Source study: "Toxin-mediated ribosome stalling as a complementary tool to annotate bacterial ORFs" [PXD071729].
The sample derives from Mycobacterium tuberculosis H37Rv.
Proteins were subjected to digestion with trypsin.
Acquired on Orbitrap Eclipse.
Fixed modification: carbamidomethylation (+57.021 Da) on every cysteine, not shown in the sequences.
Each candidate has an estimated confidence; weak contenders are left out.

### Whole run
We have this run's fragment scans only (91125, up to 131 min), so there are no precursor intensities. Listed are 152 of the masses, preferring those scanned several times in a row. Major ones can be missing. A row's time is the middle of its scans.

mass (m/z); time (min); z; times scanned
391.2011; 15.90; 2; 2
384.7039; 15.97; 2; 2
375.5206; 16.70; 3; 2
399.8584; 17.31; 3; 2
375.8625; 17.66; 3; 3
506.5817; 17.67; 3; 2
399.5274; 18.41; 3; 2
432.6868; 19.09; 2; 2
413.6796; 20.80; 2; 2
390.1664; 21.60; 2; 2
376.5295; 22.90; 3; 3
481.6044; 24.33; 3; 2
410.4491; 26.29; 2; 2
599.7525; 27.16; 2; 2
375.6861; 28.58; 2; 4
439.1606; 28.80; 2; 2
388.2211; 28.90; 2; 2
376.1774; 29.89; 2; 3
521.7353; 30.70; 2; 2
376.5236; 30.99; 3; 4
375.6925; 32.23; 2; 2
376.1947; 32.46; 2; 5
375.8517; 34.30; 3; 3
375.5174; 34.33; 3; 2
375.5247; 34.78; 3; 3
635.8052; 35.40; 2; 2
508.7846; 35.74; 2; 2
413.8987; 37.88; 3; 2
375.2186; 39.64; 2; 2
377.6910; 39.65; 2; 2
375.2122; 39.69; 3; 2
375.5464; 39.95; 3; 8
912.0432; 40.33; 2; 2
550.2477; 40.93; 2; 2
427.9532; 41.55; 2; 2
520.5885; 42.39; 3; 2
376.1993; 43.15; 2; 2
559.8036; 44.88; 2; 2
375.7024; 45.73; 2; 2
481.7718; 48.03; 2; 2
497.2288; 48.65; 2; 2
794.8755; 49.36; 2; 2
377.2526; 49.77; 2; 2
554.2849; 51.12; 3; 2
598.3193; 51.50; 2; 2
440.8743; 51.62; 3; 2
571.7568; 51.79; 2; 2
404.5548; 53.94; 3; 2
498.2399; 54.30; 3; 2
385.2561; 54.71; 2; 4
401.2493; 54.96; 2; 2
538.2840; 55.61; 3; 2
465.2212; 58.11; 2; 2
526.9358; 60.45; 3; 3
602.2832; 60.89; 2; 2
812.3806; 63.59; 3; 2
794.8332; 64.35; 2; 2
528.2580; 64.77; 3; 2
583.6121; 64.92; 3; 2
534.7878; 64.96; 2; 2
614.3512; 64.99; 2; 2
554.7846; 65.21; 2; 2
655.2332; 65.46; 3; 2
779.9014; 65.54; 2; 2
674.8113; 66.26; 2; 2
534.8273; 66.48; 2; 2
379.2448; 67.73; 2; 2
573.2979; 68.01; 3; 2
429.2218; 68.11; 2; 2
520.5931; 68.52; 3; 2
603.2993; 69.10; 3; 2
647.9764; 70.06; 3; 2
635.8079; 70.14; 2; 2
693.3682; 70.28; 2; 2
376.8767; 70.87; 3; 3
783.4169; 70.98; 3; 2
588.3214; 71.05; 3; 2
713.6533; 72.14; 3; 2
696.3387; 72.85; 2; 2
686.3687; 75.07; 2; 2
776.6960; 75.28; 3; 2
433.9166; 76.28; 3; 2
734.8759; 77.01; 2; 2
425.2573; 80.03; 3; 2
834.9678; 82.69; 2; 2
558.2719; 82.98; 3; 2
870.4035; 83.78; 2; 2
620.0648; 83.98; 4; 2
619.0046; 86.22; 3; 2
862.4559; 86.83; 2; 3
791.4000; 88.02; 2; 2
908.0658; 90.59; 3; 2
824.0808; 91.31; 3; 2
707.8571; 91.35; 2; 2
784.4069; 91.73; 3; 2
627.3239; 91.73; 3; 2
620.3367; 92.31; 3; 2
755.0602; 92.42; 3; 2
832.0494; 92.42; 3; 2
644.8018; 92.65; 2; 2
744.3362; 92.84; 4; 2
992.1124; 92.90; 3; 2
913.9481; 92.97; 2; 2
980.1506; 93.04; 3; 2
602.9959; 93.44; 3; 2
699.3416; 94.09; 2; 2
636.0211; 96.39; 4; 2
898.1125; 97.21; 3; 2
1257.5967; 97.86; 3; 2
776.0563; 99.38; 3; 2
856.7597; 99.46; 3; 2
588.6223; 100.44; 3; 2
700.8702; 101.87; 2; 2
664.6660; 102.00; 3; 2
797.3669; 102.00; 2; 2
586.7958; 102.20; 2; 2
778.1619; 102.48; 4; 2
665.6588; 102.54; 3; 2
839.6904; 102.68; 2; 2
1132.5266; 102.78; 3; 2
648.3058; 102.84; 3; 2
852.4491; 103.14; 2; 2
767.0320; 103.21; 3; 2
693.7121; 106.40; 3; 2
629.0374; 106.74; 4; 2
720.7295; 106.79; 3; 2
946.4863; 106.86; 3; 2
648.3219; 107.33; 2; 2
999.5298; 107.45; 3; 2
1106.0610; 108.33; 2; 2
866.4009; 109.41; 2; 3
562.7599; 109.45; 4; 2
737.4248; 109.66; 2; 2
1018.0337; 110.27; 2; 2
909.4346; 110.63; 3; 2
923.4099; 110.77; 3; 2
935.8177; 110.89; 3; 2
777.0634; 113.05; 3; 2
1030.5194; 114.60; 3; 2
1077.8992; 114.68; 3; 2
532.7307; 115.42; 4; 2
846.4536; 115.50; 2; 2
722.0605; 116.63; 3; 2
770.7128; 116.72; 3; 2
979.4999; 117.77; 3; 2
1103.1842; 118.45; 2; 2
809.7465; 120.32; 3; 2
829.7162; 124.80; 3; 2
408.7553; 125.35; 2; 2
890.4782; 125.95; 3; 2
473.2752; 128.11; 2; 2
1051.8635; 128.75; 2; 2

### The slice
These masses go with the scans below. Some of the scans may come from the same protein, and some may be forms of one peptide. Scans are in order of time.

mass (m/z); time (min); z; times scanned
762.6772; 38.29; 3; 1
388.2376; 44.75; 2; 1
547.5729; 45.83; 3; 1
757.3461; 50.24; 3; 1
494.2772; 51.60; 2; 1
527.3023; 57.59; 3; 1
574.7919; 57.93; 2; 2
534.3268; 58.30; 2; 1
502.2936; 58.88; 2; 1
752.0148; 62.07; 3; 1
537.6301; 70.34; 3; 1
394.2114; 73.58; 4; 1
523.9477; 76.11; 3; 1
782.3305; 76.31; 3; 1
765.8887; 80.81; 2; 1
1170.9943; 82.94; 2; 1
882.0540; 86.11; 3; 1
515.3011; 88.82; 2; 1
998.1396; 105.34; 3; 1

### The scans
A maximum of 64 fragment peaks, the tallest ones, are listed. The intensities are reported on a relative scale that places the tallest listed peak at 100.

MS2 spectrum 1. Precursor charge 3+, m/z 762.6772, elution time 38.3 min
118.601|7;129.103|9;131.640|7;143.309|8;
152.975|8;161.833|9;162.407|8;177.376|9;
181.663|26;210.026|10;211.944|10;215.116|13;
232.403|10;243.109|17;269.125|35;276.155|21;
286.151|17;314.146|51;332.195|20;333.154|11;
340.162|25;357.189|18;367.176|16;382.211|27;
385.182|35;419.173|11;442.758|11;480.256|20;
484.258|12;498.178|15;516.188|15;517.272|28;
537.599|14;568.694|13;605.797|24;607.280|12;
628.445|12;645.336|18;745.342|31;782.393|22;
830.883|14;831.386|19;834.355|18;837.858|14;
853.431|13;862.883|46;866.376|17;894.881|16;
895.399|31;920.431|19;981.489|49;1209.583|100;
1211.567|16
Fragment matches:
332.195 y(4)
517.272 y(6)
645.336 y(7)
782.393 y(8)
853.431 y(9)
981.489 y(11)
1209.583 y(13)
837.858 y(18)^2+
866.376 y(19)^2+
894.881 y(20)^2+
243.109 b(4)
314.146 b(5)
385.182 b(6)
129.103 y(1)-18
862.883 y(20)-64^2+
367.176 b(6)-18
480.256 b(7)-18
215.116 a(4)
286.151 a(5)
357.189 a(6)
Possible identities:
1. AGGGAALGGGGM(+15.99)GM(+15.99)PMGAAHQGQGGAK - 0.98
From: ESX-1 secretion-associated protein EspB (espB, P9WJD9)

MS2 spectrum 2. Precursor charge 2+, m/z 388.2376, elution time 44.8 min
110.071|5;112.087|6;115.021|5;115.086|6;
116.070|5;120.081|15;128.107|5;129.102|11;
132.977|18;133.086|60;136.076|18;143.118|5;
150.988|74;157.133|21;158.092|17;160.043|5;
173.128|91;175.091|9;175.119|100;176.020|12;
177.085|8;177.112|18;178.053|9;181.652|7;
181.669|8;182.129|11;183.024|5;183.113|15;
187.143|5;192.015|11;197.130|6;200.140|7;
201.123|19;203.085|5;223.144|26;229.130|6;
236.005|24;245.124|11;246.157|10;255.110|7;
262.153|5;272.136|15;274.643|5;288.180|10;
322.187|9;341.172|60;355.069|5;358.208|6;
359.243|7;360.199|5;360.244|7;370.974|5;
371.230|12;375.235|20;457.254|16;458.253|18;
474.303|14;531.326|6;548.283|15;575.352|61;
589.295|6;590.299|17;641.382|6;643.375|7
Fragment matches:
175.119 y(1)
262.153 y(2)
375.235 y(3)
474.303 y(4)
575.352 y(5)
288.180 y(5)^2+
201.123 b(2)
158.092 y(1)-17
245.124 y(2)-17
358.208 y(3)-17
183.113 b(2)-18
173.128 a(2)
112.087 Imm-R-17
Possible identities:
1. SITVISR - 0.95
From: Uncharacterized protein Rv3403c (Rv3403c, P9WKZ5)

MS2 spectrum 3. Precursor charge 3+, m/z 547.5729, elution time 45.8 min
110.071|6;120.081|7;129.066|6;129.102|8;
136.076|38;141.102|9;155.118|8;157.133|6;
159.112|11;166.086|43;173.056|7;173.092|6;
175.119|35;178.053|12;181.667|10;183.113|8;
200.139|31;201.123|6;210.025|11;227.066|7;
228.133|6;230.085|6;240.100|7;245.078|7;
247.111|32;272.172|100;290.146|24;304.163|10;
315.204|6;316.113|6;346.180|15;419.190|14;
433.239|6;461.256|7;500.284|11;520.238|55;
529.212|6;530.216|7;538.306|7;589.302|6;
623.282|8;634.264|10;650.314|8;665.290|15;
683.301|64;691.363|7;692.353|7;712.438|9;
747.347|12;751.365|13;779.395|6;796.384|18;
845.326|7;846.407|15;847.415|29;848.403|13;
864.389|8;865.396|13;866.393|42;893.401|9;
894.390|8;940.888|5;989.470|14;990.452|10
Fragment matches:
175.119 y(1)
290.146 y(2)
419.190 y(3)
520.238 y(4)
683.301 y(5)
796.384 y(6)
530.216 b(5)
845.326 b(8)
665.290 y(5)-18
316.113 int DEA
136.076 Imm-Y
Possible identities:
1. GSQQEDEALYTEDR - 0.99
From: ESX-1 secretion-associated protein EspB (espB, P9WJD9)

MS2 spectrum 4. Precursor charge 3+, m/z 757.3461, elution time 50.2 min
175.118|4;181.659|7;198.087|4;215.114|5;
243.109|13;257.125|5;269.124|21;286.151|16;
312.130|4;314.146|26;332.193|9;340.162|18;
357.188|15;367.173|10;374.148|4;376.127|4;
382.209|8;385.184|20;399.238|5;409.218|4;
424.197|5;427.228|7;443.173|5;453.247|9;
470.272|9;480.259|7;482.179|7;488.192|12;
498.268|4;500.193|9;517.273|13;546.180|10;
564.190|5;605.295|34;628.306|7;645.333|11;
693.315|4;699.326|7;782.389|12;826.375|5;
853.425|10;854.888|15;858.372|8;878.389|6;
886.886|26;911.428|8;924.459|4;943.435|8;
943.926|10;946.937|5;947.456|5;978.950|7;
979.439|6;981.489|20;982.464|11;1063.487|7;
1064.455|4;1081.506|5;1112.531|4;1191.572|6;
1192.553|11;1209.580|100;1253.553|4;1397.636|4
Relative to scan 1, the neutral mass is about 15.99 Da lighter. Shared peaks include scan 1's b(6), y(4), y(6), y(7), y(8), y(9), y(11) and y(13). Shifted by that mass, divided by the ion's charge: that scan's y(19)^2+ to 858.372, y(20)^2+ to 886.886.
Fragment matches:
332.193 y(4)
517.273 y(6)
645.333 y(7)
782.389 y(8)
853.425 y(9)
924.459 y(10)
981.489 y(11)
1112.531 y(12)
1209.580 y(13)
605.295 y(13)^2+
1397.636 y(15)
699.326 y(15)^2+
858.372 y(19)^2+
886.886 y(20)^2+
943.435 y(21)^2+
978.950 y(22)^2+
243.109 b(4)
314.146 b(5)
385.184 b(6)
498.268 b(7)
628.306 y(7)-17
1192.553 y(13)-17
826.375 y(19)-64^2+
854.888 y(20)-64^2+
911.428 y(21)-64^2+
367.173 b(6)-18
480.259 b(7)-18
215.114 a(4)
286.151 a(5)
357.188 a(6)
470.272 a(7)
257.125 int GGAA
Possible identities:
1. AGGGAALGGGGM(+15.99)GMPMGAAHQGQGGAK - 0.98
From: ESX-1 secretion-associated protein EspB (espB, P9WJD9)

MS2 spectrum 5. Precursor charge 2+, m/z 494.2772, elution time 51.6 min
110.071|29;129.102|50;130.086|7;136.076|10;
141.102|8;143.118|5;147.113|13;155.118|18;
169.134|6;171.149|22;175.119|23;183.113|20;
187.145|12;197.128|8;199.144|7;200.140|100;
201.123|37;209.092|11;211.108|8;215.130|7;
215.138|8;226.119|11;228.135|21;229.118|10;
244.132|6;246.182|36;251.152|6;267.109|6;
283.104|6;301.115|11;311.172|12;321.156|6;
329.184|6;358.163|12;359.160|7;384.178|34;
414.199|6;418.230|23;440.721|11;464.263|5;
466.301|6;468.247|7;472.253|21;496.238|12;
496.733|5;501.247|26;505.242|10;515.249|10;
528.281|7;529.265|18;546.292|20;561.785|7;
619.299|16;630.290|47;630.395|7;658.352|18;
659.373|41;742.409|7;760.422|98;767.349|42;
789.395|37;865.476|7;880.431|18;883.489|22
Fragment matches:
147.113 y(1)
246.182 y(2)
418.230 y(4)
546.292 y(5)
659.373 y(6)
760.422 y(7)
228.135 b(2)
329.184 b(3)
129.102 y(1)-18
130.086 y(1)-17
528.281 y(5)-18
529.265 y(5)-17
742.409 y(7)-18
211.108 b(2)-17
311.172 b(3)-18
200.140 a(2)
301.115 int QGD
414.199 int LQGD
Possible identities:
1. NLTLQGDVK - 0.99
From: ESX-1 secretion-associated protein EspB (espB, P9WJD9)

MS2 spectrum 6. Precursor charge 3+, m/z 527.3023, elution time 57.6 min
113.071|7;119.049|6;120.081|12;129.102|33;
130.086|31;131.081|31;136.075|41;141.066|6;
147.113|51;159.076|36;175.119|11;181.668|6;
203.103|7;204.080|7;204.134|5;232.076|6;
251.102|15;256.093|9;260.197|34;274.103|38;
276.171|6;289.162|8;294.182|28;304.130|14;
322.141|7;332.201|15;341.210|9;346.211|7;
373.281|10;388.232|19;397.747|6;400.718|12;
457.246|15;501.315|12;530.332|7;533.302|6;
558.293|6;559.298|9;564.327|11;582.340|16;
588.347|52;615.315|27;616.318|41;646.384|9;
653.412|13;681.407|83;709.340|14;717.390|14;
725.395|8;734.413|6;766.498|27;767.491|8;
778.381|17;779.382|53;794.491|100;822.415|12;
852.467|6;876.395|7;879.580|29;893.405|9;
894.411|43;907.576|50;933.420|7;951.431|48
Fragment matches:
147.113 y(1)
204.134 y(2)
346.211 y(4)
530.332 y(6)
681.407 b(7)
341.210 b(7)^2+
852.467 b(9)
717.390 b(16)^2+
129.102 y(1)-18
130.086 y(1)-17
725.395 y(16)-17^2+
332.201 b(7)-18^2+
653.412 a(7)
Possible identities:
1. IGLRPSGNGPTAIAAGK - 0.90
From: Uncharacterized protein Rv3403c (Rv3403c, P9WKZ5)
Looks chimeric with: TGDYGTYFK, charge 2, m/z 526.24; its peaks: b(2) 159.076, b(3) 274.103, y(2) 294.182, y(3) 457.246, y(4) 558.293, y(5) 615.315, y(6) 778.381, y(7) 893.405

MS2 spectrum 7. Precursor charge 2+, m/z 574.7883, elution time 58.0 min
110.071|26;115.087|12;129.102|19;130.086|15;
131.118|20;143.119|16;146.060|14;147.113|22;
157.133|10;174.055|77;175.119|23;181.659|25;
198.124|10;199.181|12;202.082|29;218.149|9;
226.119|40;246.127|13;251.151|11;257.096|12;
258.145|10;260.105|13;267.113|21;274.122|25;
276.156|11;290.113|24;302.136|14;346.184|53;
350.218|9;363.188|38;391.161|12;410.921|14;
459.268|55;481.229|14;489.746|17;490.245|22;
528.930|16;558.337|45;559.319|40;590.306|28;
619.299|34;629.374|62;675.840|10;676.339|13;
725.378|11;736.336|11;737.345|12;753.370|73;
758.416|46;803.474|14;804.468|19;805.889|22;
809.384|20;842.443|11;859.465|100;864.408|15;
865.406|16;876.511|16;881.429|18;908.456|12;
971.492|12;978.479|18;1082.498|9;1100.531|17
Fragment matches:
175.119 y(1)
346.184 y(3)
459.268 y(4)
558.337 y(5)
629.374 y(6)
758.416 y(7)
859.465 y(8)
290.113 b(2)
391.161 b(3)
842.443 y(8)-17
302.136 int TEA
Possible identities:
1. AW(+31.99)TEAVIGNR - 0.90
From: ESX-1 secretion-associated protein EspB (espB, P9WJD9)

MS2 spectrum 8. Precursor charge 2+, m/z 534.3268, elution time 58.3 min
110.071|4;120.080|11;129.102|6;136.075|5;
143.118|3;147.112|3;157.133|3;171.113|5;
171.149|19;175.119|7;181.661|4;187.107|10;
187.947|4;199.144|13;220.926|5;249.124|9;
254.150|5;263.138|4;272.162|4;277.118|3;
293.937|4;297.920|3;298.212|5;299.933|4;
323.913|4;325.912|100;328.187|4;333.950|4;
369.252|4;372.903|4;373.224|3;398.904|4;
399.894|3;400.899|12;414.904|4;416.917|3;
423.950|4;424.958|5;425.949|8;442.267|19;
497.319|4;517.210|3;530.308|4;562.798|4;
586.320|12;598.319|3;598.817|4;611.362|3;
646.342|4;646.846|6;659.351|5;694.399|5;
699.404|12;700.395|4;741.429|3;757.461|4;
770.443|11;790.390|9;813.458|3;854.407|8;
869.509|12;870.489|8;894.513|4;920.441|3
Fragment matches:
147.112 y(1)
442.267 y(4)
586.320 y(6)
699.404 y(7)
770.443 y(8)
869.509 y(9)
199.144 b(2)
298.212 b(3)
369.252 b(4)
129.102 y(1)-18
328.187 y(3)-17
171.149 a(2)
Possible identities:
1. VVVAIGSPPTK - 0.99
From: Uncharacterized protein Rv3403c (Rv3403c, P9WKZ5)

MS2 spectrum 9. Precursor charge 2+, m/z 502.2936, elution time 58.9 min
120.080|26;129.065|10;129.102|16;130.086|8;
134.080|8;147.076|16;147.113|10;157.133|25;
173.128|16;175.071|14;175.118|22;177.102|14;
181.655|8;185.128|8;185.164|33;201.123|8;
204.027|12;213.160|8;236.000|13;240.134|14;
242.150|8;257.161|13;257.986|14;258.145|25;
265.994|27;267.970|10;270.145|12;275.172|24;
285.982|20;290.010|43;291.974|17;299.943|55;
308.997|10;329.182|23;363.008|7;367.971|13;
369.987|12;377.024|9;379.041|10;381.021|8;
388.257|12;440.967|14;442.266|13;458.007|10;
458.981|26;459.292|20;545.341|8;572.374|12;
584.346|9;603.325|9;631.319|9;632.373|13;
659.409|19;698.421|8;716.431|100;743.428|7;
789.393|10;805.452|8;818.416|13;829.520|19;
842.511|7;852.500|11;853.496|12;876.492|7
Fragment matches:
147.113 y(1)
275.172 y(2)
388.257 y(3)
459.292 y(4)
572.374 y(5)
659.409 y(6)
716.431 y(7)
829.520 y(8)
175.071 b(2)
129.102 y(1)-18
130.086 y(1)-17
257.161 y(2)-18
258.145 y(2)-17
442.266 y(4)-17
698.421 y(7)-18
270.145 b(3)-18
147.076 a(2)
329.182 int GSLA
Possible identities:
1. SSIGSLAIQK - 0.99
From: Uncharacterized protein Rv3403c (Rv3403c, P9WKZ5)

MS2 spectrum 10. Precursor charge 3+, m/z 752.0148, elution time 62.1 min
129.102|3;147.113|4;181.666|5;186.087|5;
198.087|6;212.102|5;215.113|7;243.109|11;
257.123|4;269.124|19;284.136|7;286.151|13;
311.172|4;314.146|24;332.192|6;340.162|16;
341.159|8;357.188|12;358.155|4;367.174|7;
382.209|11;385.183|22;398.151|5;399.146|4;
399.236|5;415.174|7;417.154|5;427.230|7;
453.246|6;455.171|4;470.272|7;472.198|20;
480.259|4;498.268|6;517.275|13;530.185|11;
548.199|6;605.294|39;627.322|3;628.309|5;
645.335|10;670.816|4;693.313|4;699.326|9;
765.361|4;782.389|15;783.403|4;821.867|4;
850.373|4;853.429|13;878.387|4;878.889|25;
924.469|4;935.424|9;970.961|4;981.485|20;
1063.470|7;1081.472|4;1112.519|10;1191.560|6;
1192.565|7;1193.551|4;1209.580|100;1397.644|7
Compared with scan 4, this peptide measures about 15.99 Da lighter. The peaks in common include that scan's y(9), y(10), y(11), y(12), y(13), y(13)^2+, y(15) and y(15)^2+. Moved by the same mass, divided by the ion's charge: that scan's y(19)^2+ to 850.373, y(20)^2+ to 878.889, y(21)^2+ to 935.424, y(22)^2+ to 970.961.
Fragment matches:
147.113 y(1)
332.192 y(4)
517.275 y(6)
645.335 y(7)
782.389 y(8)
853.429 y(9)
924.469 y(10)
981.485 y(11)
1112.519 y(12)
1209.580 y(13)
605.294 y(13)^2+
670.816 y(14)^2+
1397.644 y(15)
699.326 y(15)^2+
821.867 y(18)^2+
850.373 y(19)^2+
878.889 y(20)^2+
935.424 y(21)^2+
970.961 y(22)^2+
186.087 b(3)
243.109 b(4)
314.146 b(5)
385.183 b(6)
498.268 b(7)
129.102 y(1)-18
628.309 y(7)-17
765.361 y(8)-17
1192.565 y(13)-17
367.174 b(6)-18
480.259 b(7)-18
215.113 a(4)
286.151 a(5)
357.188 a(6)
470.272 a(7)
257.123 int GGAA
Possible identities:
1. AGGGAALGGGGMGMPMGAAHQGQGGAK - 0.99
From: ESX-1 secretion-associated protein EspB (espB, P9WJD9)

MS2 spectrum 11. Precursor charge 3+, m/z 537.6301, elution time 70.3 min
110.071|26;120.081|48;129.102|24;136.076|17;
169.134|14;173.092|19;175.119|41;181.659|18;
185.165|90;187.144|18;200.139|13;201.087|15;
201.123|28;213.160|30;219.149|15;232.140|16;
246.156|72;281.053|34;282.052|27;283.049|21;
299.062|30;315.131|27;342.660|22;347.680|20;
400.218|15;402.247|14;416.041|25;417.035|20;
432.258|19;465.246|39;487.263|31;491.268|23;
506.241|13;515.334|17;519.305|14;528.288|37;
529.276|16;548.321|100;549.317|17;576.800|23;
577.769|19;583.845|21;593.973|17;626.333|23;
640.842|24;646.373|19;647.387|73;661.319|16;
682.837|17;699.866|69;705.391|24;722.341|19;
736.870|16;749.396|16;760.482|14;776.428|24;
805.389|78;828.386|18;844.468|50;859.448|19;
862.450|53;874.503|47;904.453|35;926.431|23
Fragment matches:
175.119 y(1)
844.468 y(9)
491.268 y(10)^2+
576.800 y(12)^2+
626.333 y(13)^2+
699.866 y(14)^2+
749.396 y(15)^2+
213.160 b(2)
185.165 a(2)
110.071 Imm-H
120.081 Imm-F
Possible identities:
1. LVFVNGHGGNVGALTR - 0.90
From: Mycofactocin precursor peptide peptidase (mftE, P9WP59)

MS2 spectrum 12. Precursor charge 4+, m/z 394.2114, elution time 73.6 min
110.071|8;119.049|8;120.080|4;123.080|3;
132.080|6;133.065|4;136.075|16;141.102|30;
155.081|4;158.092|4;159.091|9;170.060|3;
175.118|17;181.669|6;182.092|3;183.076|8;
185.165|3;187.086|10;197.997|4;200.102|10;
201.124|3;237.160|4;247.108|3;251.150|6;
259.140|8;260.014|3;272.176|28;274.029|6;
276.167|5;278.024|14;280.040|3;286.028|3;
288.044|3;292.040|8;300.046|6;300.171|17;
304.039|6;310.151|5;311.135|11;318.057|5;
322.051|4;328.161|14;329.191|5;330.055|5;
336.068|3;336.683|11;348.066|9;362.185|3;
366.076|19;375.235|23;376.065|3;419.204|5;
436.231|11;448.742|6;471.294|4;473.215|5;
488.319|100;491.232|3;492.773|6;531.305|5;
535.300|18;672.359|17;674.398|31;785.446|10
Fragment matches:
175.118 y(1)
436.231 y(3)
535.300 y(4)
672.359 y(5)
336.683 y(5)^2+
785.446 y(6)
492.773 y(8)^2+
200.102 b(2)
328.161 b(3)
158.092 y(1)-17
419.204 y(3)-17
448.742 y(7)-17^2+
182.092 b(2)-18
183.076 b(2)-17
310.151 b(3)-18
311.135 b(3)-17
473.215 b(4)-18
300.171 a(3)
110.071 Imm-H
136.075 Imm-Y
159.091 Imm-W
Possible identities:
1. QAQYVAQLHVW(+3.99)AR - 0.90
From: ESX-1 secretion-associated protein EspB (espB, P9WJD9)

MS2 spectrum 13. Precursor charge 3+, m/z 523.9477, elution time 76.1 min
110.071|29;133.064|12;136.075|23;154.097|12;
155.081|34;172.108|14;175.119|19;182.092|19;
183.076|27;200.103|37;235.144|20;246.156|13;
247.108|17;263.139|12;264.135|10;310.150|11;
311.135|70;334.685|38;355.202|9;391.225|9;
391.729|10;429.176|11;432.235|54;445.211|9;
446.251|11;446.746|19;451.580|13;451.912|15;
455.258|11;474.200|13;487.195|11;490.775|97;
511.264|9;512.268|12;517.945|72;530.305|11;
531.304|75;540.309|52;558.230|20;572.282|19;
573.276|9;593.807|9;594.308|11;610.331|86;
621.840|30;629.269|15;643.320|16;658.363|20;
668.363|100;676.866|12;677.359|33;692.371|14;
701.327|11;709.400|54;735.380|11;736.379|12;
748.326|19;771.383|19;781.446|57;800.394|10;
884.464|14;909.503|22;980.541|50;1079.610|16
Against scan 12, the neutral mass is about 4.00 Da lighter. The peaks in common include scan 12's b(2) and y(1). Shifted by that mass, divided by the ion's charge: scan 12's y(3) to 432.235, y(4) to 531.304, y(5) to 668.363, y(5)^2+ to 334.685, y(6) to 781.446.
Fragment matches:
175.119 y(1)
246.156 y(2)
432.235 y(3)
531.304 y(4)
668.363 y(5)
334.685 y(5)^2+
781.446 y(6)
391.225 y(6)^2+
909.503 y(7)
455.258 y(7)^2+
980.541 y(8)
490.775 y(8)^2+
1079.610 y(9)
540.309 y(9)^2+
621.840 y(10)^2+
200.103 b(2)
446.746 y(7)-17^2+
677.359 y(11)-17^2+
182.092 b(2)-18
183.076 b(2)-17
310.150 b(3)-18
311.135 b(3)-17
474.200 b(4)-17
572.282 b(5)-18
643.320 b(6)-18
771.383 b(7)-18
884.464 b(8)-18
511.264 b(9)-18^2+
172.108 a(2)
517.945 precursor-18^3+
235.144 int YV-28
263.139 int YV
110.071 Imm-H
136.075 Imm-Y
Possible identities:
1. QAQYVAQLHVWAR - 0.99
From: ESX-1 secretion-associated protein EspB (espB, P9WJD9)
Looks chimeric with: HSYDVVVIGAGGAGLR, charge 3, m/z 524.28; its peaks: y(6) 530.305, y(8) 658.363, b(6) 701.327, b(7) 800.394

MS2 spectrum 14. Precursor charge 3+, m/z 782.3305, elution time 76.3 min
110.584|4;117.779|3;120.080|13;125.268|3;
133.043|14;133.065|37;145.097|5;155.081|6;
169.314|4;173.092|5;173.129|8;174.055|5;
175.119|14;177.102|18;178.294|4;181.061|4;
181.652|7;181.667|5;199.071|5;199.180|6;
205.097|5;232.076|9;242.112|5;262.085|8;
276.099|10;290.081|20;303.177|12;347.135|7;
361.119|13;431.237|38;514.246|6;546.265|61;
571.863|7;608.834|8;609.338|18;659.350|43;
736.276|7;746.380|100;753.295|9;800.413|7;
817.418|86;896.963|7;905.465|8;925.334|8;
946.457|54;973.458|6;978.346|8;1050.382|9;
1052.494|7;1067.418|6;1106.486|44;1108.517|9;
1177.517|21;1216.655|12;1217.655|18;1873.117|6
Fragment matches:
175.119 y(1)
303.177 y(2)
431.237 y(3)
546.265 y(4)
659.350 y(5)
746.380 y(6)
817.418 y(7)
946.457 y(8)
1106.486 y(9)
1177.517 y(10)
205.097 b(2)
753.295 b(6)
925.334 b(8)
1067.418 b(10)
978.346 b(9)-18
1050.382 b(10)-17
177.102 a(2)
145.097 int AT-28
155.081 int AT-18
173.092 int AT
232.076 int AC
262.085 int CE-28
290.081 int CE
361.119 int ACE
120.080 Imm-F
133.043 Imm-C(cam)
Possible identities:
1. GFDNW(+3.99)EGDAATACEASLDQQR - 0.85
2. other - 0.15
From: ESX-1 secretion-associated protein EspB (espB, P9WJD9)

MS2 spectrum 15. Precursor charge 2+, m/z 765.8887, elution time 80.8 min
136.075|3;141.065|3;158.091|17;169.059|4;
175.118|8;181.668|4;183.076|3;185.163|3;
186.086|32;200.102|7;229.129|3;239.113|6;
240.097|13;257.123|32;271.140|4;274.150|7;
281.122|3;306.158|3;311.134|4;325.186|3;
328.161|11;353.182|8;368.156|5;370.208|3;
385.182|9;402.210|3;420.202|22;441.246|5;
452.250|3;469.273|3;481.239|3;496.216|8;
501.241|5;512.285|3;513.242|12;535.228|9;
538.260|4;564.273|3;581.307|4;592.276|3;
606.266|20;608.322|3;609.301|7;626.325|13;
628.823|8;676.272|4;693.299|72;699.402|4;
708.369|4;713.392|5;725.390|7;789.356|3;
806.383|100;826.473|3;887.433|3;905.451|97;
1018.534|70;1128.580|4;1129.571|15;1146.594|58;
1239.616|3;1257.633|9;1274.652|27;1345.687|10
Fragment matches:
175.118 y(1)
306.158 y(2)
420.202 y(3)
535.228 y(4)
606.266 y(5)
693.299 y(6)
806.383 y(7)
905.451 y(8)
1018.534 y(9)
1146.594 y(10)
1274.652 y(11)
1345.687 y(12)
186.086 b(2)
257.123 b(3)
385.182 b(4)
513.242 b(5)
626.325 b(6)
725.390 b(7)
676.272 y(6)-17
789.356 y(7)-17
887.433 y(8)-18
1128.580 y(10)-18
1129.571 y(10)-17
1257.633 y(11)-17
628.823 y(11)-18^2+
169.059 b(2)-17
239.113 b(3)-18
240.097 b(3)-17
368.156 b(4)-17
496.216 b(5)-17
609.301 b(6)-17
708.369 b(7)-17
158.091 a(2)
229.129 a(3)
200.102 int AQ
271.140 int AAQ
328.161 int AQQ
370.208 int QQL
441.246 int AQQL
469.273 int QQLV
Possible identities:
1. NAAQQLVLSADNMR - 0.99
From: ESX-1 secretion-associated protein EspB (espB, P9WJD9)

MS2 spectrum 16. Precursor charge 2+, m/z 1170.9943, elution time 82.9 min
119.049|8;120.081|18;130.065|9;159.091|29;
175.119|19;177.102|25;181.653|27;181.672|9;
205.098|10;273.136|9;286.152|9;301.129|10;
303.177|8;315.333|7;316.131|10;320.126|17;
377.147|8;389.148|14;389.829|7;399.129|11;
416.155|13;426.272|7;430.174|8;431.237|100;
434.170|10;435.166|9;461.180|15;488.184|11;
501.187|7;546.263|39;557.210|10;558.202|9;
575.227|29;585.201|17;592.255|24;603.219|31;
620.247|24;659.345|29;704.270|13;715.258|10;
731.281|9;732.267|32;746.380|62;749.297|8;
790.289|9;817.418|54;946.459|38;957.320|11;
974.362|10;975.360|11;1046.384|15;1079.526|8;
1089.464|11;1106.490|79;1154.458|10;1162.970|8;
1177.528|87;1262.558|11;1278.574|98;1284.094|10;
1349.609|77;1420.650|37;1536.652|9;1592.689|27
Compared with scan 14, this peptide measures about 4.00 Da lighter. Shared peaks include scan 14's y(3), y(4), y(5), y(6), y(7), y(8), y(9) and y(10). Shifted by that mass: scan 14's b(6) to 749.297.
Fragment matches:
175.119 y(1)
303.177 y(2)
431.237 y(3)
546.263 y(4)
659.345 y(5)
746.380 y(6)
817.418 y(7)
946.459 y(8)
1106.490 y(9)
1177.528 y(10)
1278.574 y(11)
1349.609 y(12)
1420.650 y(13)
1592.689 y(15)
205.098 b(2)
320.126 b(3)
434.170 b(4)
620.247 b(5)
749.297 b(6)
286.152 y(2)-17
1089.464 y(9)-17
416.155 b(4)-18
603.219 b(5)-17
731.281 b(6)-18
732.267 b(6)-17
974.362 b(9)-18
975.360 b(9)-17
1046.384 b(10)-17
177.102 a(2)
592.255 a(5)
273.136 int NW-28
301.129 int NW
316.131 int WE
377.147 int FDN
430.174 int NWE
120.081 Imm-F
159.091 Imm-W
Possible identities:
1. GFDNWEGDAATACEASLDQQR - 0.99
From: ESX-1 secretion-associated protein EspB (espB, P9WJD9)

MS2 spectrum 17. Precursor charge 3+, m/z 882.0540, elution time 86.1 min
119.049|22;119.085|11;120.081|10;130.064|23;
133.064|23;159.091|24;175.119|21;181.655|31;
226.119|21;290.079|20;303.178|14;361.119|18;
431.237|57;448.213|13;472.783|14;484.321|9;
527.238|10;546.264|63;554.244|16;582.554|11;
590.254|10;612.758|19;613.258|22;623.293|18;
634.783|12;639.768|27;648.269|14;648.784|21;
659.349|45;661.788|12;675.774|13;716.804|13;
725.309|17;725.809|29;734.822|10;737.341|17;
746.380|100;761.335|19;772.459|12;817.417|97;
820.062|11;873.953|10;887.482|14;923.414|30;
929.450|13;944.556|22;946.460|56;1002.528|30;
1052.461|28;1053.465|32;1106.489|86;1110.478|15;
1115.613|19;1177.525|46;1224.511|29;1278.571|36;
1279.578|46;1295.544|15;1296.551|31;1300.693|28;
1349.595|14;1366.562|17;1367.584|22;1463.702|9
Relative to scan 16, this peptide measures about 303.17 Da heavier. Recurring here: scan 16's y(4), y(5), y(6), y(7), y(8), y(9), y(10) and y(11). Shifted by that mass: that scan's b(3) to 623.293 (b(5) here), b(4) to 737.341 (b(6) here), b(5) to 923.414 (b(7) here), b(6) to 1052.461 (b(8) here).
Fragment matches:
175.119 y(1)
303.178 y(2)
431.237 y(3)
546.264 y(4)
659.349 y(5)
746.380 y(6)
817.417 y(7)
946.460 y(8)
1106.489 y(9)
1177.525 y(10)
1278.571 y(11)
623.293 b(5)
737.341 b(6)
923.414 b(7)
1052.461 b(8)
1224.511 b(10)
612.758 b(10)^2+
1295.544 b(11)
648.269 b(11)^2+
639.768 b(11)-17^2+
725.309 b(13)-18^2+
725.809 b(13)-17^2+
290.079 int CE
361.119 int ACE
120.081 Imm-F
159.091 Imm-W
613.258 b(10)^2+ iso1
1053.465 b(8) iso1
1279.578 y(11) iso1
Possible identities:
1. FRGFDNWEGDAATACEASLDQQR - 0.99
From: ESX-1 secretion-associated protein EspB (espB, P9WJD9)

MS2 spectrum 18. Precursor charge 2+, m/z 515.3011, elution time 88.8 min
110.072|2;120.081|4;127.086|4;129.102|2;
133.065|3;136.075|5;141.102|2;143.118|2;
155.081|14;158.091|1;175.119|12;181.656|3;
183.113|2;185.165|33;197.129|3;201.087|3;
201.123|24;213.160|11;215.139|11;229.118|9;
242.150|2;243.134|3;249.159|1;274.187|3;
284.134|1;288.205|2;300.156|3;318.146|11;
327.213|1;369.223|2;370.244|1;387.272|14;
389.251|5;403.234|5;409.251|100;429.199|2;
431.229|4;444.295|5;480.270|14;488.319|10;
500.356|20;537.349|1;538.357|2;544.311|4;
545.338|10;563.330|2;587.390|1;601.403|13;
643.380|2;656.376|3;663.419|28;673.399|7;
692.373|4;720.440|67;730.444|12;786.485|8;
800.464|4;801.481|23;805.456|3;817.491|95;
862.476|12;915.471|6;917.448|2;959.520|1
Fragment matches:
175.119 y(1)
288.205 y(2)
389.251 y(3)
488.319 y(4)
601.403 y(5)
730.444 y(6)
801.481 y(7)
229.118 b(2)
300.156 b(3)
429.199 b(4)
158.091 y(1)-17
201.123 a(2)
Possible identities:
1. DLAEIVTIR - 0.99
From: Uncharacterized protein Rv3403c (Rv3403c, P9WKZ5)
Looks chimeric with: VLPGYILVR, charge 2, m/z 515.33; its peaks: b(2) 213.160, y(2) 274.187, y(3) 387.272, y(4) 500.356, b(6) 643.380, y(5) 663.419, y(6) 720.440, y(7) 817.491

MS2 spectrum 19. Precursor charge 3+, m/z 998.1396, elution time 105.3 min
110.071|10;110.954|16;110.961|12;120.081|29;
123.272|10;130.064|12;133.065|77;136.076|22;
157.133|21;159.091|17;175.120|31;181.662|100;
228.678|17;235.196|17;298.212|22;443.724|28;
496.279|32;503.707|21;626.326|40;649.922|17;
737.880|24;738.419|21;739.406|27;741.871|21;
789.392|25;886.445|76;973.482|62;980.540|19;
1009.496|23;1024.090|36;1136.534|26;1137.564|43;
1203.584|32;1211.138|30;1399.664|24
Fragment matches:
175.120 y(1)
789.392 y(8)
886.445 y(9)
443.724 y(9)^2+
973.482 y(10)
1136.534 y(11)
298.212 b(3)
1203.584 b(12)
157.133 a(2)
120.081 Imm-F
136.076 Imm-Y
Possible identities:
1. AILASDSEPAFTYINDFYSPGGESNVAR at M+1 - 0.90
From: Uncharacterized protein Rv3403c (Rv3403c, P9WKZ5)

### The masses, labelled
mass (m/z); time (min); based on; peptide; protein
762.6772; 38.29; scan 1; AGGGAALGGGGM(+15.99)GM(+15.99)PMGAAHQGQGGAK; espB
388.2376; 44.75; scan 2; SITVISR; Rv3403c
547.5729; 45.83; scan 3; GSQQEDEALYTEDR; espB
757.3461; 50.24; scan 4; AGGGAALGGGGM(+15.99)GMPMGAAHQGQGGAK; espB
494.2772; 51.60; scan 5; NLTLQGDVK; espB
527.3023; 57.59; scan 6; IGLRPSGNGPTAIAAGK; Rv3403c
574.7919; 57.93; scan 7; AW(+31.99)TEAVIGNR; espB
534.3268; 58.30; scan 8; VVVAIGSPPTK; Rv3403c
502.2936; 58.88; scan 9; SSIGSLAIQK; Rv3403c
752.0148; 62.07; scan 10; AGGGAALGGGGMGMPMGAAHQGQGGAK; espB
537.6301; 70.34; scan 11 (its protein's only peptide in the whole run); LVFVNGHGGNVGALTR; mftE (rests on one peptide)
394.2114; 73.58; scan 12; QAQYVAQLHVW(+3.99)AR; espB
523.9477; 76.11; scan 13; QAQYVAQLHVWAR; espB
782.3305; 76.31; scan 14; GFDNW(+3.99)EGDAATACEASLDQQR; espB
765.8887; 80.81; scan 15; NAAQQLVLSADNMR; espB
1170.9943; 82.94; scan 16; GFDNWEGDAATACEASLDQQR; espB
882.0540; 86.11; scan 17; FRGFDNWEGDAATACEASLDQQR; espB
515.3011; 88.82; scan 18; DLAEIVTIR; Rv3403c
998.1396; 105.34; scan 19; AILASDSEPAFTYINDFYSPGGESNVAR at M+1; Rv3403c

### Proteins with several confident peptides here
- Scans 1, 3, 4, 5, 7, 10, 12, 13, 14, 15, 16 and 17: 8 peptides of ESX-1 secretion-associated protein EspB (espB, P9WJD9). These scans cover residues 44-57, 160-168, 170-192, 208-220, 399-425 and 428-451 of its 460 residues.
- Scans 2, 6, 8, 9, 18 and 19: 6 peptides of Uncharacterized protein Rv3403c (Rv3403c, P9WKZ5). These scans cover residues 69-78, 159-167, 182-237 and 281-287 of its 533 residues.